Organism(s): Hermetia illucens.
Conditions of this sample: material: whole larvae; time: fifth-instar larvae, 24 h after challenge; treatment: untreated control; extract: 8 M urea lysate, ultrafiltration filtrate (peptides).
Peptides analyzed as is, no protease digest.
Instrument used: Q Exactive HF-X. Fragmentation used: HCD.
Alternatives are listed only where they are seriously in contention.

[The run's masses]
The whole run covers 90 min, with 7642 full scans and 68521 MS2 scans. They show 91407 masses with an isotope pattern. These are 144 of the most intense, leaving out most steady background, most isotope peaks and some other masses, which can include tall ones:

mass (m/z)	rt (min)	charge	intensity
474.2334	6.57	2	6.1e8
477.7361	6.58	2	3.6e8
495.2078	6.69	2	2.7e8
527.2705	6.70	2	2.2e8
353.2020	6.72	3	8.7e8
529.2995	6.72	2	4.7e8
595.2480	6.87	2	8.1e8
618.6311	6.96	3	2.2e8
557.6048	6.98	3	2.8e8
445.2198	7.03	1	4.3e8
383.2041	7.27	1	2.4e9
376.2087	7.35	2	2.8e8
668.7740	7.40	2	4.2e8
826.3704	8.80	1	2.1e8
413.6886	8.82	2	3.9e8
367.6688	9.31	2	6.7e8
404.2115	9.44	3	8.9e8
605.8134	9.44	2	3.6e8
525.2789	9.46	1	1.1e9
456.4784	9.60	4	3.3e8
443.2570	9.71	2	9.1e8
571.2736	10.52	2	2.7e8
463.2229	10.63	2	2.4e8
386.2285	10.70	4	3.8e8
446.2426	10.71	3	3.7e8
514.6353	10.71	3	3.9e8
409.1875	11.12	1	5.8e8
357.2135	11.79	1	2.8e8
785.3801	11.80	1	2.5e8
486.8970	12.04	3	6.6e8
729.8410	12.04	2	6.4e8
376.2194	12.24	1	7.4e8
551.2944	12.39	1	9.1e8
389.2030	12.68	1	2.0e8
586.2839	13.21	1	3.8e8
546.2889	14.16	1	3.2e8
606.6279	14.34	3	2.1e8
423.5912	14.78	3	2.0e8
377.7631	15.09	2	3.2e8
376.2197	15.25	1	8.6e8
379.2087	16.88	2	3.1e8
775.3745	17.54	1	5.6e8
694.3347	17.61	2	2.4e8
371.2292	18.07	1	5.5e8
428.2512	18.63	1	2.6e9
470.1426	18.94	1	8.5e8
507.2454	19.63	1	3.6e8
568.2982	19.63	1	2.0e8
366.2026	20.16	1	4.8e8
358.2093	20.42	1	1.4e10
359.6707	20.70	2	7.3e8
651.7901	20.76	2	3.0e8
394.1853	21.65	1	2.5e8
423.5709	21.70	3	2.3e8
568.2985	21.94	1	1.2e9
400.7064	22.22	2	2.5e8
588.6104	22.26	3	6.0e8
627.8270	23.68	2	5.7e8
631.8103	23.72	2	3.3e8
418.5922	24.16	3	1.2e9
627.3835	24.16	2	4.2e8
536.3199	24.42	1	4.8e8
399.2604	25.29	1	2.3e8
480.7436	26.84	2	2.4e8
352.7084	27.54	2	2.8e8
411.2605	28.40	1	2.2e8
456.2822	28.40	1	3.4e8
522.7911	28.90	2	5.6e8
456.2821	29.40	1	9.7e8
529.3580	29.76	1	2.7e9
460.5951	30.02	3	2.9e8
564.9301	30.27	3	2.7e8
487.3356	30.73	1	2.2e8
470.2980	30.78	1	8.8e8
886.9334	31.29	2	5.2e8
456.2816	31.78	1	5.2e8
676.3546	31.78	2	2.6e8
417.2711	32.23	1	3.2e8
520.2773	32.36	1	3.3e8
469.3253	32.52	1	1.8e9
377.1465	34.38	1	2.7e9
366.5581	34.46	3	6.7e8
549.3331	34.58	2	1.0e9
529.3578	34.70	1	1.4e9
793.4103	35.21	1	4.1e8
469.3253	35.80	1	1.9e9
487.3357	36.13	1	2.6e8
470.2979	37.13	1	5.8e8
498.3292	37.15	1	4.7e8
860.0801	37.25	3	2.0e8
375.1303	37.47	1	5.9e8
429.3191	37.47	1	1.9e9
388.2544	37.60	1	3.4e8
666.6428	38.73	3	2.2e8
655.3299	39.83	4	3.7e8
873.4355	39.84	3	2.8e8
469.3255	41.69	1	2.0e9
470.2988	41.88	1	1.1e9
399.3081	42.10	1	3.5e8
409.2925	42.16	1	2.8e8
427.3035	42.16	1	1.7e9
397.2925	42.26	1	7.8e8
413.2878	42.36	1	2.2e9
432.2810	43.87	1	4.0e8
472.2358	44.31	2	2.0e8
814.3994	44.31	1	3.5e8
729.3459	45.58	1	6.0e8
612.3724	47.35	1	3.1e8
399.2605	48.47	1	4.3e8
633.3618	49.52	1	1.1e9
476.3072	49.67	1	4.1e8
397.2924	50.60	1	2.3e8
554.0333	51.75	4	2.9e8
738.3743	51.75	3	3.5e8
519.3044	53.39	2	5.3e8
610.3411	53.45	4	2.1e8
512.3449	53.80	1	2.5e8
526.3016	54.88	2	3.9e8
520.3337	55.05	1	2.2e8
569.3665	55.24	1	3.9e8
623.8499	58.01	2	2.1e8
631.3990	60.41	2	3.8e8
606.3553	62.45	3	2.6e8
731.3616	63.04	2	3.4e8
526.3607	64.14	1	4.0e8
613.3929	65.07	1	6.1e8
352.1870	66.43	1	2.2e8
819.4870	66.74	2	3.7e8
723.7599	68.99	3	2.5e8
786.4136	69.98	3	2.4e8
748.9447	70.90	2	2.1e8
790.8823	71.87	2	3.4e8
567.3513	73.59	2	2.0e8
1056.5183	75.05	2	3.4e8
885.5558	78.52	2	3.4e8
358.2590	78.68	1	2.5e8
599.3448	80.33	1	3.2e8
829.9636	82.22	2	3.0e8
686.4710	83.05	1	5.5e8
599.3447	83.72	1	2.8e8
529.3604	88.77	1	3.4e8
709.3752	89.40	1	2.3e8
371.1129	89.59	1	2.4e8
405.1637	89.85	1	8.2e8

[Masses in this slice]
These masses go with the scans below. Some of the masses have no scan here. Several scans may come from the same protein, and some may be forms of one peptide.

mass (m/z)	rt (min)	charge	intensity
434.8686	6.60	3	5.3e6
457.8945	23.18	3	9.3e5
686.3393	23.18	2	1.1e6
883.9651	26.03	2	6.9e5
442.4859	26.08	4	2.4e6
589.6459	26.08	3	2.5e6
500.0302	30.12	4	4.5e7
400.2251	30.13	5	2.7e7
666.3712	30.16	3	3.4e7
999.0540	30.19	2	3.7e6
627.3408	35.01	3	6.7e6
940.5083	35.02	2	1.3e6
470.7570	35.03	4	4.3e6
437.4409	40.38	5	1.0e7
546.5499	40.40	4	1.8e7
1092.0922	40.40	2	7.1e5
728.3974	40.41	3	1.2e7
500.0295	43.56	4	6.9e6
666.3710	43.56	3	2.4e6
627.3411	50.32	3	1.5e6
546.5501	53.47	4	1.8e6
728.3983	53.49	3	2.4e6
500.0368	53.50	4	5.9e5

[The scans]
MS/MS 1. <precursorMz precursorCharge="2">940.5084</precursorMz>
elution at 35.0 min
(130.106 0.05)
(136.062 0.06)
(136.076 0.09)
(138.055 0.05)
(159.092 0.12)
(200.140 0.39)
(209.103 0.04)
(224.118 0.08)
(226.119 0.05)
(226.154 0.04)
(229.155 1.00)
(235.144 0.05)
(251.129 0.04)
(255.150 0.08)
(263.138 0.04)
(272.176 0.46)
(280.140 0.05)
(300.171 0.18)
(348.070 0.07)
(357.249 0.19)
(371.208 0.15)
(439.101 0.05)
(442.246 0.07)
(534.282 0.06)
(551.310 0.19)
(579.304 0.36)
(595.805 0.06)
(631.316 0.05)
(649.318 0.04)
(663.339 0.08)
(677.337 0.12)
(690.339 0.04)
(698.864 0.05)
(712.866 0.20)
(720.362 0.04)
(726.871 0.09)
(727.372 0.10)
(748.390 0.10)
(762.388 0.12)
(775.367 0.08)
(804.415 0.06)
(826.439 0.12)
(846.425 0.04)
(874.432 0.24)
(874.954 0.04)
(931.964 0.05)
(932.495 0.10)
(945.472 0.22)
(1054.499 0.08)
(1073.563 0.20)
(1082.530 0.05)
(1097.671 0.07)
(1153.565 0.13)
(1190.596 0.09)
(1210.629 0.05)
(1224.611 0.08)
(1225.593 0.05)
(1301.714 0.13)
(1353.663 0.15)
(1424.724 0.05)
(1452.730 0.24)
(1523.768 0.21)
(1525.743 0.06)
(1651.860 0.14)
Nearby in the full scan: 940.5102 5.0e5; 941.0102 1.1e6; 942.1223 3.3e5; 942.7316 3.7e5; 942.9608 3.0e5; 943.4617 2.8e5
Ion assignments: 229.155 [y2]; 357.249 [y3]; 1301.714 [y11]; 300.171 [b2]; 371.208 [b3]; 442.246 [b4]; 579.304 [b5]; 804.415 [b7]; 1190.596 [b10]; 595.805 [b10²⁺]; 1353.663 [b11]; 677.337 [b11²⁺]; 1452.730 [b12]; 726.871 [b12²⁺]; 1523.768 [b13]; 762.388 [b13²⁺]; 1651.860 [b14]; 826.439 [b14²⁺]; 874.954 [b15²⁺]; 272.176 [a2]; 551.310 [a5]; 200.140 [internal AK]; 209.103 [internal AH]; 226.119 [internal PQ]; 226.154 [internal KP]; 235.144 [internal YV-CO]; 263.138 [internal YV]; 280.140 [internal AAH]; 775.367 [internal PQKEEY]; 136.076 [Imm-Y]; 159.092 [Imm-W]; 727.372 [b12²⁺ 13C]
Peptide candidates:
1) WIAAHPQKEEYVAKPL: secure, 99%
From: Pupal cuticle protein Edg-78E (HERILL_LOCUS13156, A0A7R8V1D0)

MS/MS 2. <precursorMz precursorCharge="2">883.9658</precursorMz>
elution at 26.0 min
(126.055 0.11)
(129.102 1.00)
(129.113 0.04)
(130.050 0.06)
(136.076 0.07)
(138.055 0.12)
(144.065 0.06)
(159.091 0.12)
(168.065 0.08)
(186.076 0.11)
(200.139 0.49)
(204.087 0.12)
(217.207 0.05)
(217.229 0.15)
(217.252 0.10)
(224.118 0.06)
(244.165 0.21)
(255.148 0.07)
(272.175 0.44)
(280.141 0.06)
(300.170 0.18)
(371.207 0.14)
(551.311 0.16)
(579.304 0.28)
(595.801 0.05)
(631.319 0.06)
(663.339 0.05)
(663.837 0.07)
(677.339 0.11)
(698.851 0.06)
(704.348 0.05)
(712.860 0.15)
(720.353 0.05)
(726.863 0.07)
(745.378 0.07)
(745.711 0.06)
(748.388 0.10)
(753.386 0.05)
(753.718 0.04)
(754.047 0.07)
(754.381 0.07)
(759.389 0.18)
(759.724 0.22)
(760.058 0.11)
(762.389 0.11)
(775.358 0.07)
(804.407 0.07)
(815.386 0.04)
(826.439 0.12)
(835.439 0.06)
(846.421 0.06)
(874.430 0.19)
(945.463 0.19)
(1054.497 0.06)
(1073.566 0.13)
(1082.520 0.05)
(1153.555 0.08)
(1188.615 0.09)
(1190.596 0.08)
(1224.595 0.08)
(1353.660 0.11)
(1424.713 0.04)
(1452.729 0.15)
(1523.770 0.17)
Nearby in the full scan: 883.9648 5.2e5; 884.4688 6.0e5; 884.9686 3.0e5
Against scan 1, the neutral mass is about 113.09 Da lighter. Shared peaks include that scan's b10²⁺, b11, b11²⁺, b12, b12²⁺, b13, b13²⁺ and b14²⁺. Moved by the same mass: that scan's y3 to 244.165 (y2 here), y11 to 1188.615 (y10 here).
Ion assignments: 244.165 [y2]; 1188.615 [y10]; 663.339 [y11²⁺]; 698.851 [y12²⁺]; 300.170 [b2]; 371.207 [b3]; 579.304 [b5]; 804.407 [b7]; 1190.596 [b10]; 595.801 [b10²⁺]; 1353.660 [b11]; 677.339 [b11²⁺]; 1452.729 [b12]; 726.863 [b12²⁺]; 1523.770 [b13]; 762.389 [b13²⁺]; 826.439 [b14²⁺]; 1073.566 [y9-H2O]; 753.386 [b13-H2O²⁺]; 272.175 [a2]; 551.311 [a5]; 280.141 [internal AAH]; 775.358 [internal PQKEEY]; 136.076 [Imm-Y]; 159.091 [Imm-W]; 663.837 [y11²⁺ 13C]
Peptide candidates:
1) WIAAHPQKEEYVAKP: secure, 99%
From: Pupal cuticle protein Edg-78E (HERILL_LOCUS13156, A0A7R8V1D0)

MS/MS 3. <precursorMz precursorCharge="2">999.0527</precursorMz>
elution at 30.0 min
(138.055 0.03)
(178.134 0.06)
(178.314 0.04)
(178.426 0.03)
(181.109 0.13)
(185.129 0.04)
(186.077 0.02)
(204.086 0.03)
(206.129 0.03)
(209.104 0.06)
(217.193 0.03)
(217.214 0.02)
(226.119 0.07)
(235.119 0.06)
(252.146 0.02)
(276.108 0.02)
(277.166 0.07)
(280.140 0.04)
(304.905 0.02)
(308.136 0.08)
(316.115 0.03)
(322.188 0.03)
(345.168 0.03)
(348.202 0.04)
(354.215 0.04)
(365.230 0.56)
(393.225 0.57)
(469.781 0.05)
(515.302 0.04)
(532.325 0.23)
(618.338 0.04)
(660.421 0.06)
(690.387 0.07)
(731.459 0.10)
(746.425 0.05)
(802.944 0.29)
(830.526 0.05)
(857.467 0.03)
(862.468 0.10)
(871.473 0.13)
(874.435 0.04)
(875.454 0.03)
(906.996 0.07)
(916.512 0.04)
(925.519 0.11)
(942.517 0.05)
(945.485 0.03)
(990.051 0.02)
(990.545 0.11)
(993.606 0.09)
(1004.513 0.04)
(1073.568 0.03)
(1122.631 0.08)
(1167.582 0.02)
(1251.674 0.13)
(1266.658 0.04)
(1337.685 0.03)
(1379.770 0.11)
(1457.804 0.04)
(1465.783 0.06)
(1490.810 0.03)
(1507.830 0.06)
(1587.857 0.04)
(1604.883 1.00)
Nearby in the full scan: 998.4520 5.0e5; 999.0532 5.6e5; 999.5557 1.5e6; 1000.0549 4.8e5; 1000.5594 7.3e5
Ion assignments: 322.188 [y2]; 532.325 [y4]; 660.421 [y5]; 731.459 [y6]; 830.526 [y7]; 1122.631 [y9]; 1251.674 [y10]; 1379.770 [y11]; 690.387 [y11²⁺]; 1507.830 [y12]; 1604.883 [y13]; 802.944 [y13²⁺]; 871.473 [y14²⁺]; 906.996 [y15²⁺]; 942.517 [y16²⁺]; 185.129 [b2]; 393.225 [b4]; 618.338 [b6]; 746.425 [b7]; 1004.513 [b9]; 1167.582 [b10]; 1266.658 [b11]; 1337.685 [b12]; 1465.783 [b13]; 916.512 [b16²⁺]; 515.302 [y4-NH3]; 1490.810 [y12-NH3]; 1587.857 [y13-NH3]; 862.468 [y14-H2O²⁺]; 857.467 [b8-H2O]; 365.230 [a4]; 990.051 [precursor-H2O²⁺]; 990.545 [precursor-NH3²⁺]; 181.109 [internal AH-CO]; 209.104 [internal AH]; 226.119 [internal PQ]; 235.119 [internal HP]; 280.140 [internal AAH]; 354.215 [internal PQK]
Peptide candidates:
1) IAAHPQKEEYVAKPLRF: secure, 99%
From: Pupal cuticle protein Edg-78E (HERILL_LOCUS13156, A0A7R8V1D0)

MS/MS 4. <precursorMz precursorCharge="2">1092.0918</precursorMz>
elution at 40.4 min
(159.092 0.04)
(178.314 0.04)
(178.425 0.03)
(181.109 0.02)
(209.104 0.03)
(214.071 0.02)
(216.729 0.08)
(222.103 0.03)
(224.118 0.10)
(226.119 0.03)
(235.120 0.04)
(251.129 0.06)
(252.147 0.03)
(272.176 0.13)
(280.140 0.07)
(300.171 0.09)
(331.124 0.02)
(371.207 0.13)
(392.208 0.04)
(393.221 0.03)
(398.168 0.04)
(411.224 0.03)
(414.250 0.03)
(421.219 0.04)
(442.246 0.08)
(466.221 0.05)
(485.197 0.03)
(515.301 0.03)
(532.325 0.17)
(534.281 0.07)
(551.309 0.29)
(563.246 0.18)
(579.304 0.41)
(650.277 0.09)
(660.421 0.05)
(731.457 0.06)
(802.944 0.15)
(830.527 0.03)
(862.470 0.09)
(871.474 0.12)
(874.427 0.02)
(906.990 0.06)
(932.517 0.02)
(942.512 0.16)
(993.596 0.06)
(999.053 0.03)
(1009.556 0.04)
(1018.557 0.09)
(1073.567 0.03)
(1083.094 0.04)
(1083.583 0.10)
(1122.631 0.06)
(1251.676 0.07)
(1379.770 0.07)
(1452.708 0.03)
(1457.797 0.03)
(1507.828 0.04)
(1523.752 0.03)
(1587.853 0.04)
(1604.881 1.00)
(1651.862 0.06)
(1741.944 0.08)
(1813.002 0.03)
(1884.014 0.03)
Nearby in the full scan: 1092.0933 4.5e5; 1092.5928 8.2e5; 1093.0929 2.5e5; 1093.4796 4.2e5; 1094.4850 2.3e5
Against scan 3, the neutral mass is about 186.08 Da heavier. The peaks in common include that scan's y10, y11, y12, y13, y13²⁺, y14²⁺, y15²⁺ and y16²⁺. Shifted by that mass, divided by the ion's charge: that scan's b2 to 371.207 (b3 here), b4 to 579.304 (b5 here), b7 to 932.517 (b8 here), b13 to 1651.862 (b14 here), b16²⁺ to 1009.556 (b17²⁺ here).
Ion assignments: 532.325 [y4]; 660.421 [y5]; 731.457 [y6]; 830.527 [y7]; 993.596 [y8]; 1122.631 [y9]; 1251.676 [y10]; 1379.770 [y11]; 1507.828 [y12]; 1604.881 [y13]; 802.944 [y13²⁺]; 1741.944 [y14]; 871.474 [y14²⁺]; 906.990 [y15²⁺]; 1884.014 [y16]; 942.512 [y16²⁺]; 999.053 [y17²⁺]; 300.171 [b2]; 371.207 [b3]; 442.246 [b4]; 579.304 [b5]; 932.517 [b8]; 1651.862 [b14]; 1009.556 [b17²⁺]; 515.301 [y4-NH3]; 1587.853 [y13-NH3]; 862.470 [y14-H2O²⁺]; 272.176 [a2]; 414.250 [a4]; 551.309 [a5]; 1083.094 [precursor-H2O²⁺]; 1083.583 [precursor-NH3²⁺]; 181.109 [internal AH-CO]; 209.104 [internal AH]; 226.119 [internal PQ]; 235.120 [internal HP]; 280.140 [internal AAH]; 159.092 [Imm-W]
Peptide candidates:
1) WIAAHPQKEEYVAKPLRF: secure, 99%
From: Pupal cuticle protein Edg-78E (HERILL_LOCUS13156, A0A7R8V1D0)

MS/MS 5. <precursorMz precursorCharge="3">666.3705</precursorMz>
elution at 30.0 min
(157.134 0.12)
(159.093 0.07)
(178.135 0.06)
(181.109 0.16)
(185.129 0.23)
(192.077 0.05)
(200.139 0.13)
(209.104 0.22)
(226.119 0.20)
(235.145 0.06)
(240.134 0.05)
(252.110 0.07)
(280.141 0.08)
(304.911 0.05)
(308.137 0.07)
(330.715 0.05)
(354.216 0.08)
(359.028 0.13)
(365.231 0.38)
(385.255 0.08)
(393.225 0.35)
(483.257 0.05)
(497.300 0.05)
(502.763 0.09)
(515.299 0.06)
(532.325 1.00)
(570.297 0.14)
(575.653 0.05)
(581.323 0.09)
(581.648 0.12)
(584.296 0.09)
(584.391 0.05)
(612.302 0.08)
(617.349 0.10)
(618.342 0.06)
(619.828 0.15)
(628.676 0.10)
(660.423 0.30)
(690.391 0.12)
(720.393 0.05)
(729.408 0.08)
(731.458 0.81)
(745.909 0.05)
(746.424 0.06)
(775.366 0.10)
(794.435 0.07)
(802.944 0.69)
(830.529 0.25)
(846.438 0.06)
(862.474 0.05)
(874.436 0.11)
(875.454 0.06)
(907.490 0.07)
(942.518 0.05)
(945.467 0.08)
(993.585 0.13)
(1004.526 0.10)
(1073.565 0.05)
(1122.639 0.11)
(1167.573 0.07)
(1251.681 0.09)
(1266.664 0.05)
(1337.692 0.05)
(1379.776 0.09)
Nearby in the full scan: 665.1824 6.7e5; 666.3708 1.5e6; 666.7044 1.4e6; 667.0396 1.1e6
The same neutral mass as scan 3, at another charge and at about the same time. The peaks in common include that scan's y6, y7, y9, y10, y11, y11²⁺, y13²⁺ and y16²⁺.
Ion assignments: 532.325 [y4]; 660.423 [y5]; 330.715 [y5²⁺]; 731.458 [y6]; 830.529 [y7]; 993.585 [y8]; 497.300 [y8²⁺]; 1122.639 [y9]; 1251.681 [y10]; 1379.776 [y11]; 690.391 [y11²⁺]; 802.944 [y13²⁺]; 581.323 [y14³⁺]; 942.518 [y16²⁺]; 628.676 [y16³⁺]; 185.129 [b2]; 393.225 [b4]; 618.342 [b6]; 746.424 [b7]; 1004.526 [b9]; 502.763 [b9²⁺]; 1167.573 [b10]; 584.296 [b10²⁺]; 1266.664 [b11]; 1337.692 [b12]; 515.299 [y4-NH3]; 745.909 [y12-NH3²⁺]; 794.435 [y13-NH3²⁺]; 862.474 [y14-H2O²⁺]; 729.408 [b7-NH3]; 157.134 [a2]; 365.231 [a4]; 181.109 [internal AH-CO]; 200.139 [internal AK]; 209.104 [internal AH]; 226.119 [internal PQ]; 280.141 [internal AAH]; 354.216 [internal PQK]; 483.257 [internal PQKE]; 612.302 [internal PQKEE]; 775.366 [internal PQKEEY]
Peptide candidates:
1) IAAHPQKEEYVAKPLRF: secure, 99%
From: Pupal cuticle protein Edg-78E (HERILL_LOCUS13156, A0A7R8V1D0)

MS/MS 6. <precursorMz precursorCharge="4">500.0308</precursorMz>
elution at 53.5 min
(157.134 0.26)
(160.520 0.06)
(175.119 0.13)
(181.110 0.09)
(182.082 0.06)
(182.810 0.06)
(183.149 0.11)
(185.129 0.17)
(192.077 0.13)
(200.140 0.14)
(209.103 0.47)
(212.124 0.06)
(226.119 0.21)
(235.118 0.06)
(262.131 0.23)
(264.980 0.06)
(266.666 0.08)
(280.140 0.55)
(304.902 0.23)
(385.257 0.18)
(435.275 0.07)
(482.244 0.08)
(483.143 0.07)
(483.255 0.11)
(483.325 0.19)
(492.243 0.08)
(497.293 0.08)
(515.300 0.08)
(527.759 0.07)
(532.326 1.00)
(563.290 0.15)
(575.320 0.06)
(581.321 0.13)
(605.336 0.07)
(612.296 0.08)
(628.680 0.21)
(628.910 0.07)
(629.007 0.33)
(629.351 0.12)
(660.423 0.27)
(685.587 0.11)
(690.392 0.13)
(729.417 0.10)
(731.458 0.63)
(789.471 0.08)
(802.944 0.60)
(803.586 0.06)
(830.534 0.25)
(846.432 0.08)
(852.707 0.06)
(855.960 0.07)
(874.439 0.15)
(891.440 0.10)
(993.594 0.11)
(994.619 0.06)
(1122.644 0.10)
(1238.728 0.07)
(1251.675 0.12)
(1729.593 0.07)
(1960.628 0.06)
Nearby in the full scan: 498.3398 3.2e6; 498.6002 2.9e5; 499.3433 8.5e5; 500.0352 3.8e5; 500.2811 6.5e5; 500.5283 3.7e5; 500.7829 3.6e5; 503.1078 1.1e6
The same neutral mass as scan 3, at another charge, but 23 min later. Recurring here: that scan's y4, y5, y6, y7, y9, y10, y11²⁺ and y13²⁺.
Ion assignments: 435.275 [y3]; 532.326 [y4]; 266.666 [y4²⁺]; 660.423 [y5]; 731.458 [y6]; 830.534 [y7]; 993.594 [y8]; 497.293 [y8²⁺]; 1122.644 [y9]; 1251.675 [y10]; 690.392 [y11²⁺]; 802.944 [y13²⁺]; 581.321 [y14³⁺]; 628.680 [y16³⁺]; 185.129 [b2]; 515.300 [y4-NH3]; 729.417 [b7-NH3]; 157.134 [a2]; 181.110 [internal AH-CO]; 200.140 [internal AK]; 209.103 [internal AH]; 226.119 [internal PQ]; 235.118 [internal HP]; 280.140 [internal AAH]; 483.255 [internal PQKE]
Peptide candidates:
1) IAAHPQKEEYVAKPLRF: secure, 99%
From: Pupal cuticle protein Edg-78E (HERILL_LOCUS13156, A0A7R8V1D0)

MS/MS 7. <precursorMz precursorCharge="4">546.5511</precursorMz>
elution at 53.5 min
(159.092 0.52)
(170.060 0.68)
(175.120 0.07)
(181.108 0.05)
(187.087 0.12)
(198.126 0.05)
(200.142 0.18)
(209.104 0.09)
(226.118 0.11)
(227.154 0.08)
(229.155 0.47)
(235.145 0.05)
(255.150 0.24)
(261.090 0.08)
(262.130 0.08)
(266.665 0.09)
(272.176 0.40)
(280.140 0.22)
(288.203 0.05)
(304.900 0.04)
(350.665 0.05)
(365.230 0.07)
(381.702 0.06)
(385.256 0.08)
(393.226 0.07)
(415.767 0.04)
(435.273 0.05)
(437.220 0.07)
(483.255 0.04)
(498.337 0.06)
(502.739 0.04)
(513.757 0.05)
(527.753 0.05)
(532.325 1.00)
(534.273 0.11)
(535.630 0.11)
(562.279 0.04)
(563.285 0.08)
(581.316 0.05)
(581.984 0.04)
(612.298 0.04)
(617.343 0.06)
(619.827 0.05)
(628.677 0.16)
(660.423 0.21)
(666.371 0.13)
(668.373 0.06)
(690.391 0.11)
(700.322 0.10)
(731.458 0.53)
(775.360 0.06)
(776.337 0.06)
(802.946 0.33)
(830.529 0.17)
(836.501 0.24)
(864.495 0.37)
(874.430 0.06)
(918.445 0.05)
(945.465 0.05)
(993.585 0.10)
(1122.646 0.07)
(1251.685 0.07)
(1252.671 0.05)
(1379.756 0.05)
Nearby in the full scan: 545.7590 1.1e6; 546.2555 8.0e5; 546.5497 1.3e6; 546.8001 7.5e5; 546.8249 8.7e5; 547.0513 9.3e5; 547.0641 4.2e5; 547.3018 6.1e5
The same neutral mass as scan 4, in a different charge state, but 13 min later. The peaks in common include that scan's y5, y6, y7, y8, y9, y10, y11 and y13²⁺.
Ion assignments: 435.273 [y3]; 532.325 [y4]; 266.665 [y4²⁺]; 660.423 [y5]; 731.458 [y6]; 830.529 [y7]; 415.767 [y7²⁺]; 993.585 [y8]; 1122.646 [y9]; 1251.685 [y10]; 1379.756 [y11]; 690.391 [y11²⁺]; 802.946 [y13²⁺]; 535.630 [y13³⁺]; 581.316 [y14³⁺]; 628.677 [y16³⁺]; 666.371 [y17³⁺]; 617.343 [y10-H2O²⁺]; 272.176 [a2]; 181.108 [internal AH-CO]; 198.126 [internal PQ-CO]; 200.142 [internal AK]; 209.104 [internal AH]; 226.118 [internal PQ]; 280.140 [internal AAH]; 393.226 [internal IAAH]; 483.255 [internal PQKE]; 612.298 [internal PQKEE]; 775.360 [internal PQKEEY]; 159.092 [Imm-W]
Peptide candidates:
1) WIAAHPQKEEYVAKPLRF: secure, 99%
From: Pupal cuticle protein Edg-78E (HERILL_LOCUS13156, A0A7R8V1D0)

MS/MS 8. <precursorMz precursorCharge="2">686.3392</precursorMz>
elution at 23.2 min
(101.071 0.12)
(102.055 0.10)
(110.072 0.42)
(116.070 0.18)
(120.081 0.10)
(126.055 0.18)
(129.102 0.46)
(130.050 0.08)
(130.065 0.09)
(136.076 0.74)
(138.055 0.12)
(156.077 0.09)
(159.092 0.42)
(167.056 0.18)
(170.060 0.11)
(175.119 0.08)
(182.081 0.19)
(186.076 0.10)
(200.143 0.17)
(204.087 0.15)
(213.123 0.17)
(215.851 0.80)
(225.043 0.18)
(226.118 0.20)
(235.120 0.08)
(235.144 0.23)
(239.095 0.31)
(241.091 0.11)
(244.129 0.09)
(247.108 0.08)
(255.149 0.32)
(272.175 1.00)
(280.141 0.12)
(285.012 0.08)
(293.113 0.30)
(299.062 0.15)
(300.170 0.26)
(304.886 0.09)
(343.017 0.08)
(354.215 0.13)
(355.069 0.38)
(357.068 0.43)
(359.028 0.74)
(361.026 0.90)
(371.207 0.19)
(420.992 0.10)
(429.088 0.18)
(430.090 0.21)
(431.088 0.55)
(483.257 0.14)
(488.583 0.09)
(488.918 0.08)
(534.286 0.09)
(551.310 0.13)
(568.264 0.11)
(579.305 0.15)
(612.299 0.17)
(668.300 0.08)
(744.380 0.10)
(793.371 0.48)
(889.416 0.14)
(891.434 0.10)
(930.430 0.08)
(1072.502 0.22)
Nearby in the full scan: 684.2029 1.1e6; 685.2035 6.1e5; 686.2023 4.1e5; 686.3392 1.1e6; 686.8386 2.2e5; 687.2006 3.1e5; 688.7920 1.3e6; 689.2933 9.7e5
Relative to scan 2, this peptide measures about 395.25 Da lighter. Recurring here: that scan's b2, b3 and b5. Moved by the same mass: that scan's y10 to 793.371 (y6 here).
Ion assignments: 182.081 [y1]; 568.264 [y4]; 793.371 [y6]; 930.430 [y7]; 1072.502 [y9]; 300.170 [b2]; 371.207 [b3]; 579.305 [b5]; 293.113 [y2-H2O]; 272.175 [a2]; 551.310 [a5]; 280.141 [internal AAH]; 354.215 [internal PQK]; 483.257 [internal PQKE]; 612.299 [internal PQKEE]; 101.071 [Imm-Q]; 102.055 [Imm-E]; 110.072 [Imm-H]; 136.076 [Imm-Y]; 159.092 [Imm-W]
Peptide candidates:
1) WIAAHPQKEEY: secure, 99%
From: Pupal cuticle protein Edg-78E (HERILL_LOCUS13156, A0A7R8V1D0)

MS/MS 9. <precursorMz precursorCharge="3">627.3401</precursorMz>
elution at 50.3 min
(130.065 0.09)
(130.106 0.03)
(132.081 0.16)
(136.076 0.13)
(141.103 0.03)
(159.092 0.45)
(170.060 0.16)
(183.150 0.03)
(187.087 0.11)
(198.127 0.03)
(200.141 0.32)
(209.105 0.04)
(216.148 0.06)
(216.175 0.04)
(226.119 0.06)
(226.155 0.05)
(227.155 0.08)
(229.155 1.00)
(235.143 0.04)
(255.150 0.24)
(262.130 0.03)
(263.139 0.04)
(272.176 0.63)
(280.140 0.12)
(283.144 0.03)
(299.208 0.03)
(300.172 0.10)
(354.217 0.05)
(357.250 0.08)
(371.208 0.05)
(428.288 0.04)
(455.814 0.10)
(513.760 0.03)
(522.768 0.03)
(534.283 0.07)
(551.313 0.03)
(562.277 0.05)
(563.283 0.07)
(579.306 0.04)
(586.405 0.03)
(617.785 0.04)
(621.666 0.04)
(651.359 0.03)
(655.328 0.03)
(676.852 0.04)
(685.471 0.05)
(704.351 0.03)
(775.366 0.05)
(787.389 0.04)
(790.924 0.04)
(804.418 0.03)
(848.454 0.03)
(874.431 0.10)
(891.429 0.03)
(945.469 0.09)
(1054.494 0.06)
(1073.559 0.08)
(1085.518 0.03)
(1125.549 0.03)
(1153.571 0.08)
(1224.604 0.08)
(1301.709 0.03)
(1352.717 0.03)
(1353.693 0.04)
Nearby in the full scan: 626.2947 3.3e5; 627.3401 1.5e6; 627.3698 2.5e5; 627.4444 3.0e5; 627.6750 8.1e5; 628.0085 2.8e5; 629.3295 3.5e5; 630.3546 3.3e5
The same neutral mass as scan 1, at another charge, but 15 min later. Recurring here: scan 1's b2, b3, b5, b7, y2, y3 and y11.
Ion assignments: 229.155 [y2]; 357.250 [y3]; 428.288 [y4]; 1301.709 [y11]; 651.359 [y11²⁺]; 790.924 [y14²⁺]; 300.172 [b2]; 371.208 [b3]; 579.306 [b5]; 804.418 [b7]; 787.389 [b7-NH3]; 522.768 [b9-NH3²⁺]; 272.176 [a2]; 551.313 [a5]; 621.666 [precursor-NH3³⁺]; 200.141 [internal AK]; 209.105 [internal AH]; 226.119 [internal PQ]; 226.155 [internal KP]; 235.143 [internal YV-CO]; 263.139 [internal YV]; 280.140 [internal AAH]; 299.208 [internal VAK]; 354.217 [internal PQK]; 775.366 [internal PQKEEY]; 136.076 [Imm-Y]; 159.092 [Imm-W]
Peptide candidates:
1) WIAAHPQKEEYVAKPL: probable, 90%
From: Pupal cuticle protein Edg-78E (HERILL_LOCUS13156, A0A7R8V1D0)

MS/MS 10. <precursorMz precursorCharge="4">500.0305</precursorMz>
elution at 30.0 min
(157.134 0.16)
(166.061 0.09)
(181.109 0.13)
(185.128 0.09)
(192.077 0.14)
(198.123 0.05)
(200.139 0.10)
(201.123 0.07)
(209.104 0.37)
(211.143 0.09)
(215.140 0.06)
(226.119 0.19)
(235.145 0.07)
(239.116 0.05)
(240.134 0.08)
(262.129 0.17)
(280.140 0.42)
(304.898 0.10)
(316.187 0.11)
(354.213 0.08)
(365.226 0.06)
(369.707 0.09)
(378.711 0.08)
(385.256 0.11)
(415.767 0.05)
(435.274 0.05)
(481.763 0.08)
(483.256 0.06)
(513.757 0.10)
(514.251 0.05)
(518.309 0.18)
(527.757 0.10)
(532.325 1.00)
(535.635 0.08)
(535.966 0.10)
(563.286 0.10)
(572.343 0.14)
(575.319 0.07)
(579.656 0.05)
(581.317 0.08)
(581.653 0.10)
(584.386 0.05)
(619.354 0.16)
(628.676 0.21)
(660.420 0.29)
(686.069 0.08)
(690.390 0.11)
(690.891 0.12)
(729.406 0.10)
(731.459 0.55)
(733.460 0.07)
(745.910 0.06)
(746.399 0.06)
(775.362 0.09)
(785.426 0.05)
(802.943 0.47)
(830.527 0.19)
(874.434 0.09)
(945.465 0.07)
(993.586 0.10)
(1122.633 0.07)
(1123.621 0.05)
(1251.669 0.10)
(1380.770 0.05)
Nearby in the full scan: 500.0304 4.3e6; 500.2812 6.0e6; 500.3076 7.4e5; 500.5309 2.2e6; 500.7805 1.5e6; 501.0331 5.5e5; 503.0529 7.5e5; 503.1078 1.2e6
Same precursor as scan 6, but 24 min earlier. Shared peaks include that scan's y7, y8, y9, y10, y11²⁺, y13²⁺, y14³⁺ and y16³⁺.
Ion assignments: 435.274 [y3]; 532.325 [y4]; 660.420 [y5]; 731.459 [y6]; 830.527 [y7]; 415.767 [y7²⁺]; 993.586 [y8]; 1122.633 [y9]; 1251.669 [y10]; 690.390 [y11²⁺]; 802.943 [y13²⁺]; 535.635 [y13³⁺]; 581.317 [y14³⁺]; 628.676 [y16³⁺]; 185.128 [b2]; 745.910 [y12-NH3²⁺]; 729.406 [b7-NH3]; 157.134 [a2]; 181.109 [internal AH-CO]; 198.123 [internal PQ-CO]; 200.139 [internal AK]; 209.104 [internal AH]; 211.143 [internal PL]; 226.119 [internal PQ]; 280.140 [internal AAH]; 354.213 [internal PQK]; 483.256 [internal PQKE]; 775.362 [internal PQKEEY]; 535.966 [y13³⁺ 13C]; 581.653 [y14³⁺ 13C]; 690.891 [y11²⁺ 13C]
Peptide candidates:
1) IAAHPQKEEYVAKPLRF: secure, 99%
From: Pupal cuticle protein Edg-78E (HERILL_LOCUS13156, A0A7R8V1D0)

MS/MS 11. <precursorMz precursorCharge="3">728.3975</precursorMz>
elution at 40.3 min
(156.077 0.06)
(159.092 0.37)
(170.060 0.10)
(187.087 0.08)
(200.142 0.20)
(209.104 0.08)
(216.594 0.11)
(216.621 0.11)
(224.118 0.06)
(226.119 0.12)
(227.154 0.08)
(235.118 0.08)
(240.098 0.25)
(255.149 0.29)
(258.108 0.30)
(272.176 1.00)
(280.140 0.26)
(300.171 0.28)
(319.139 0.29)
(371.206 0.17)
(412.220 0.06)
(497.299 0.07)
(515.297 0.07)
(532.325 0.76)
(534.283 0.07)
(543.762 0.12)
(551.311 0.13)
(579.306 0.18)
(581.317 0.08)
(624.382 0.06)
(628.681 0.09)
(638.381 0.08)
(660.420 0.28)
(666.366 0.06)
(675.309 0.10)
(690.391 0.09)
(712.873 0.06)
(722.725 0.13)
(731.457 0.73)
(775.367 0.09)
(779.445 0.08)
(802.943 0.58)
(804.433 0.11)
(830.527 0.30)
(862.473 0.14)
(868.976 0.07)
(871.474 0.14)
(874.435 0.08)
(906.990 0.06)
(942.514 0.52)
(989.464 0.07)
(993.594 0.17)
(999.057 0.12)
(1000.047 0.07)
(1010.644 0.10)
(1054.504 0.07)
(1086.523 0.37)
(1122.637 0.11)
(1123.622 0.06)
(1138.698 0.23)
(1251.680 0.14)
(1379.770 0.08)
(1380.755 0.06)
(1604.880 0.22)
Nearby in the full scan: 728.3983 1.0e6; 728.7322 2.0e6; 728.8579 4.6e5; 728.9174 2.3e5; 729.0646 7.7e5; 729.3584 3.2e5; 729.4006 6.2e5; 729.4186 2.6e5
The same neutral mass as scan 4, at another charge and at about the same time. The peaks in common include scan 4's y10, y11, y13, y13²⁺, y14²⁺, y15²⁺, y16²⁺ and y17²⁺.
Ion assignments: 532.325 [y4]; 660.420 [y5]; 731.457 [y6]; 830.527 [y7]; 993.594 [y8]; 497.299 [y8²⁺]; 1122.637 [y9]; 1251.680 [y10]; 1379.770 [y11]; 690.391 [y11²⁺]; 1604.880 [y13]; 802.943 [y13²⁺]; 871.474 [y14²⁺]; 906.990 [y15²⁺]; 942.514 [y16²⁺]; 628.681 [y16³⁺]; 999.057 [y17²⁺]; 300.171 [b2]; 371.206 [b3]; 579.306 [b5]; 515.297 [y4-NH3]; 862.473 [y14-H2O²⁺]; 272.176 [a2]; 551.311 [a5]; 722.725 [precursor-NH3³⁺]; 200.142 [internal AK]; 209.104 [internal AH]; 226.119 [internal PQ]; 235.118 [internal HP]; 280.140 [internal AAH]; 775.367 [internal PQKEEY]; 159.092 [Imm-W]
Peptide candidates:
1) WIAAHPQKEEYVAKPLRF: secure, 99%
From: Pupal cuticle protein Edg-78E (HERILL_LOCUS13156, A0A7R8V1D0)

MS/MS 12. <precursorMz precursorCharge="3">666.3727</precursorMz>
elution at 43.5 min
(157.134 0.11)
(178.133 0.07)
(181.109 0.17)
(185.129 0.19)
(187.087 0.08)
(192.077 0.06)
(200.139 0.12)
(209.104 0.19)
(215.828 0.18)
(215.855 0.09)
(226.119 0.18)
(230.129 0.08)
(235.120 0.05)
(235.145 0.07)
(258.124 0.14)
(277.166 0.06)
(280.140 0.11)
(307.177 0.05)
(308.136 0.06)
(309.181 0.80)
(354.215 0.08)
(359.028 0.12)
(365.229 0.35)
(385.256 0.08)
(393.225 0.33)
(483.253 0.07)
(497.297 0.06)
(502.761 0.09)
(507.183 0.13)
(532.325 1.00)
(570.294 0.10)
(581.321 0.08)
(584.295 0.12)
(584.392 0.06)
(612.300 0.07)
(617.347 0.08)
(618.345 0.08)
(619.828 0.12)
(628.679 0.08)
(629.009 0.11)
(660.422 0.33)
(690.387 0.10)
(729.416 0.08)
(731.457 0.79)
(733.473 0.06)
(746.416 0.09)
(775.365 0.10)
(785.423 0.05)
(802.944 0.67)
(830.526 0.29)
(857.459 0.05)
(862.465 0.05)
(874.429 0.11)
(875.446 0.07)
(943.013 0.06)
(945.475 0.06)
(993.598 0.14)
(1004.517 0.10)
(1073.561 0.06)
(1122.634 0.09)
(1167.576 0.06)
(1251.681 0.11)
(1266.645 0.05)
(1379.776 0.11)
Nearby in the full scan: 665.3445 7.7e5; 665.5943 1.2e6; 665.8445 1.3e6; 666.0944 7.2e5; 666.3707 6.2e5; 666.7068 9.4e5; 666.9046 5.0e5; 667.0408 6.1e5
The same neutral mass as scan 6, in a different charge state, but 10 min earlier. Recurring here: scan 6's y8, y8²⁺, y9, y10, y11²⁺, y13²⁺, y14³⁺ and y16³⁺.
Ion assignments: 532.325 [y4]; 660.422 [y5]; 731.457 [y6]; 830.526 [y7]; 993.598 [y8]; 497.297 [y8²⁺]; 1122.634 [y9]; 1251.681 [y10]; 1379.776 [y11]; 690.387 [y11²⁺]; 802.944 [y13²⁺]; 581.321 [y14³⁺]; 628.679 [y16³⁺]; 185.129 [b2]; 393.225 [b4]; 1004.517 [b9]; 502.761 [b9²⁺]; 1167.576 [b10]; 584.295 [b10²⁺]; 1266.645 [b11]; 862.465 [y14-H2O²⁺]; 857.459 [b8-H2O]; 157.134 [a2]; 365.229 [a4]; 181.109 [internal AH-CO]; 200.139 [internal AK]; 209.104 [internal AH]; 226.119 [internal PQ]; 235.120 [internal HP]; 280.140 [internal AAH]; 354.215 [internal PQK]; 483.253 [internal PQKE]; 612.300 [internal PQKEE]; 775.365 [internal PQKEEY]; 629.009 [y16³⁺ 13C]
Peptide candidates:
1) IAAHPQKEEYVAKPLRF: secure, 99%
From: Pupal cuticle protein Edg-78E (HERILL_LOCUS13156, A0A7R8V1D0)

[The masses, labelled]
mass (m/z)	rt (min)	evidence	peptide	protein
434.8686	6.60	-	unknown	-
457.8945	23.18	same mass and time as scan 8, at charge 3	WIAAHPQKEEY	Pupal cuticle protein Edg-78E (A0A7R8V1D0)
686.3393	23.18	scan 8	WIAAHPQKEEY	Pupal cuticle protein Edg-78E (A0A7R8V1D0)
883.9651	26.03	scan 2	WIAAHPQKEEYVAKP	Pupal cuticle protein Edg-78E (A0A7R8V1D0)
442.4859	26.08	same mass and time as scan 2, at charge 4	WIAAHPQKEEYVAKP	Pupal cuticle protein Edg-78E (A0A7R8V1D0)
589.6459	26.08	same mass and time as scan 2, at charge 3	WIAAHPQKEEYVAKP	Pupal cuticle protein Edg-78E (A0A7R8V1D0)
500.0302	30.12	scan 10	IAAHPQKEEYVAKPLRF	Pupal cuticle protein Edg-78E (A0A7R8V1D0)
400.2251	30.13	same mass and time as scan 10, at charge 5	IAAHPQKEEYVAKPLRF	Pupal cuticle protein Edg-78E (A0A7R8V1D0)
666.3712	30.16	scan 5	IAAHPQKEEYVAKPLRF	Pupal cuticle protein Edg-78E (A0A7R8V1D0)
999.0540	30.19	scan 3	IAAHPQKEEYVAKPLRF	Pupal cuticle protein Edg-78E (A0A7R8V1D0)
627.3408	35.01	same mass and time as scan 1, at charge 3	WIAAHPQKEEYVAKPL	Pupal cuticle protein Edg-78E (A0A7R8V1D0)
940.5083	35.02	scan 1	WIAAHPQKEEYVAKPL	Pupal cuticle protein Edg-78E (A0A7R8V1D0)
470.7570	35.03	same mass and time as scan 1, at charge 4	WIAAHPQKEEYVAKPL	Pupal cuticle protein Edg-78E (A0A7R8V1D0)
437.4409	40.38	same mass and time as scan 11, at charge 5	WIAAHPQKEEYVAKPLRF	Pupal cuticle protein Edg-78E (A0A7R8V1D0)
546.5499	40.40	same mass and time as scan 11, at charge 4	WIAAHPQKEEYVAKPLRF	Pupal cuticle protein Edg-78E (A0A7R8V1D0)
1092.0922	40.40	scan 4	WIAAHPQKEEYVAKPLRF	Pupal cuticle protein Edg-78E (A0A7R8V1D0)
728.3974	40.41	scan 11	WIAAHPQKEEYVAKPLRF	Pupal cuticle protein Edg-78E (A0A7R8V1D0)
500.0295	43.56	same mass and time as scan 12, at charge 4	IAAHPQKEEYVAKPLRF	Pupal cuticle protein Edg-78E (A0A7R8V1D0)
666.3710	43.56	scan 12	IAAHPQKEEYVAKPLRF	Pupal cuticle protein Edg-78E (A0A7R8V1D0)
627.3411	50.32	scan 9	WIAAHPQKEEYVAKPL	Pupal cuticle protein Edg-78E (A0A7R8V1D0)
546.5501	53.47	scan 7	WIAAHPQKEEYVAKPLRF	Pupal cuticle protein Edg-78E (A0A7R8V1D0)
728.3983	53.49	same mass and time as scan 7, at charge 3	WIAAHPQKEEYVAKPLRF	Pupal cuticle protein Edg-78E (A0A7R8V1D0)
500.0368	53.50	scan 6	IAAHPQKEEYVAKPLRF	Pupal cuticle protein Edg-78E (A0A7R8V1D0)

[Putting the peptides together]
- Scans 1, 2, 3, 4, 5, 6, 7, 8, 9, 10, 11 and 12: 5 peptides of Pupal cuticle protein Edg-78E (HERILL_LOCUS13156, A0A7R8V1D0). These scans cover residues 114-131 of its 131 residues.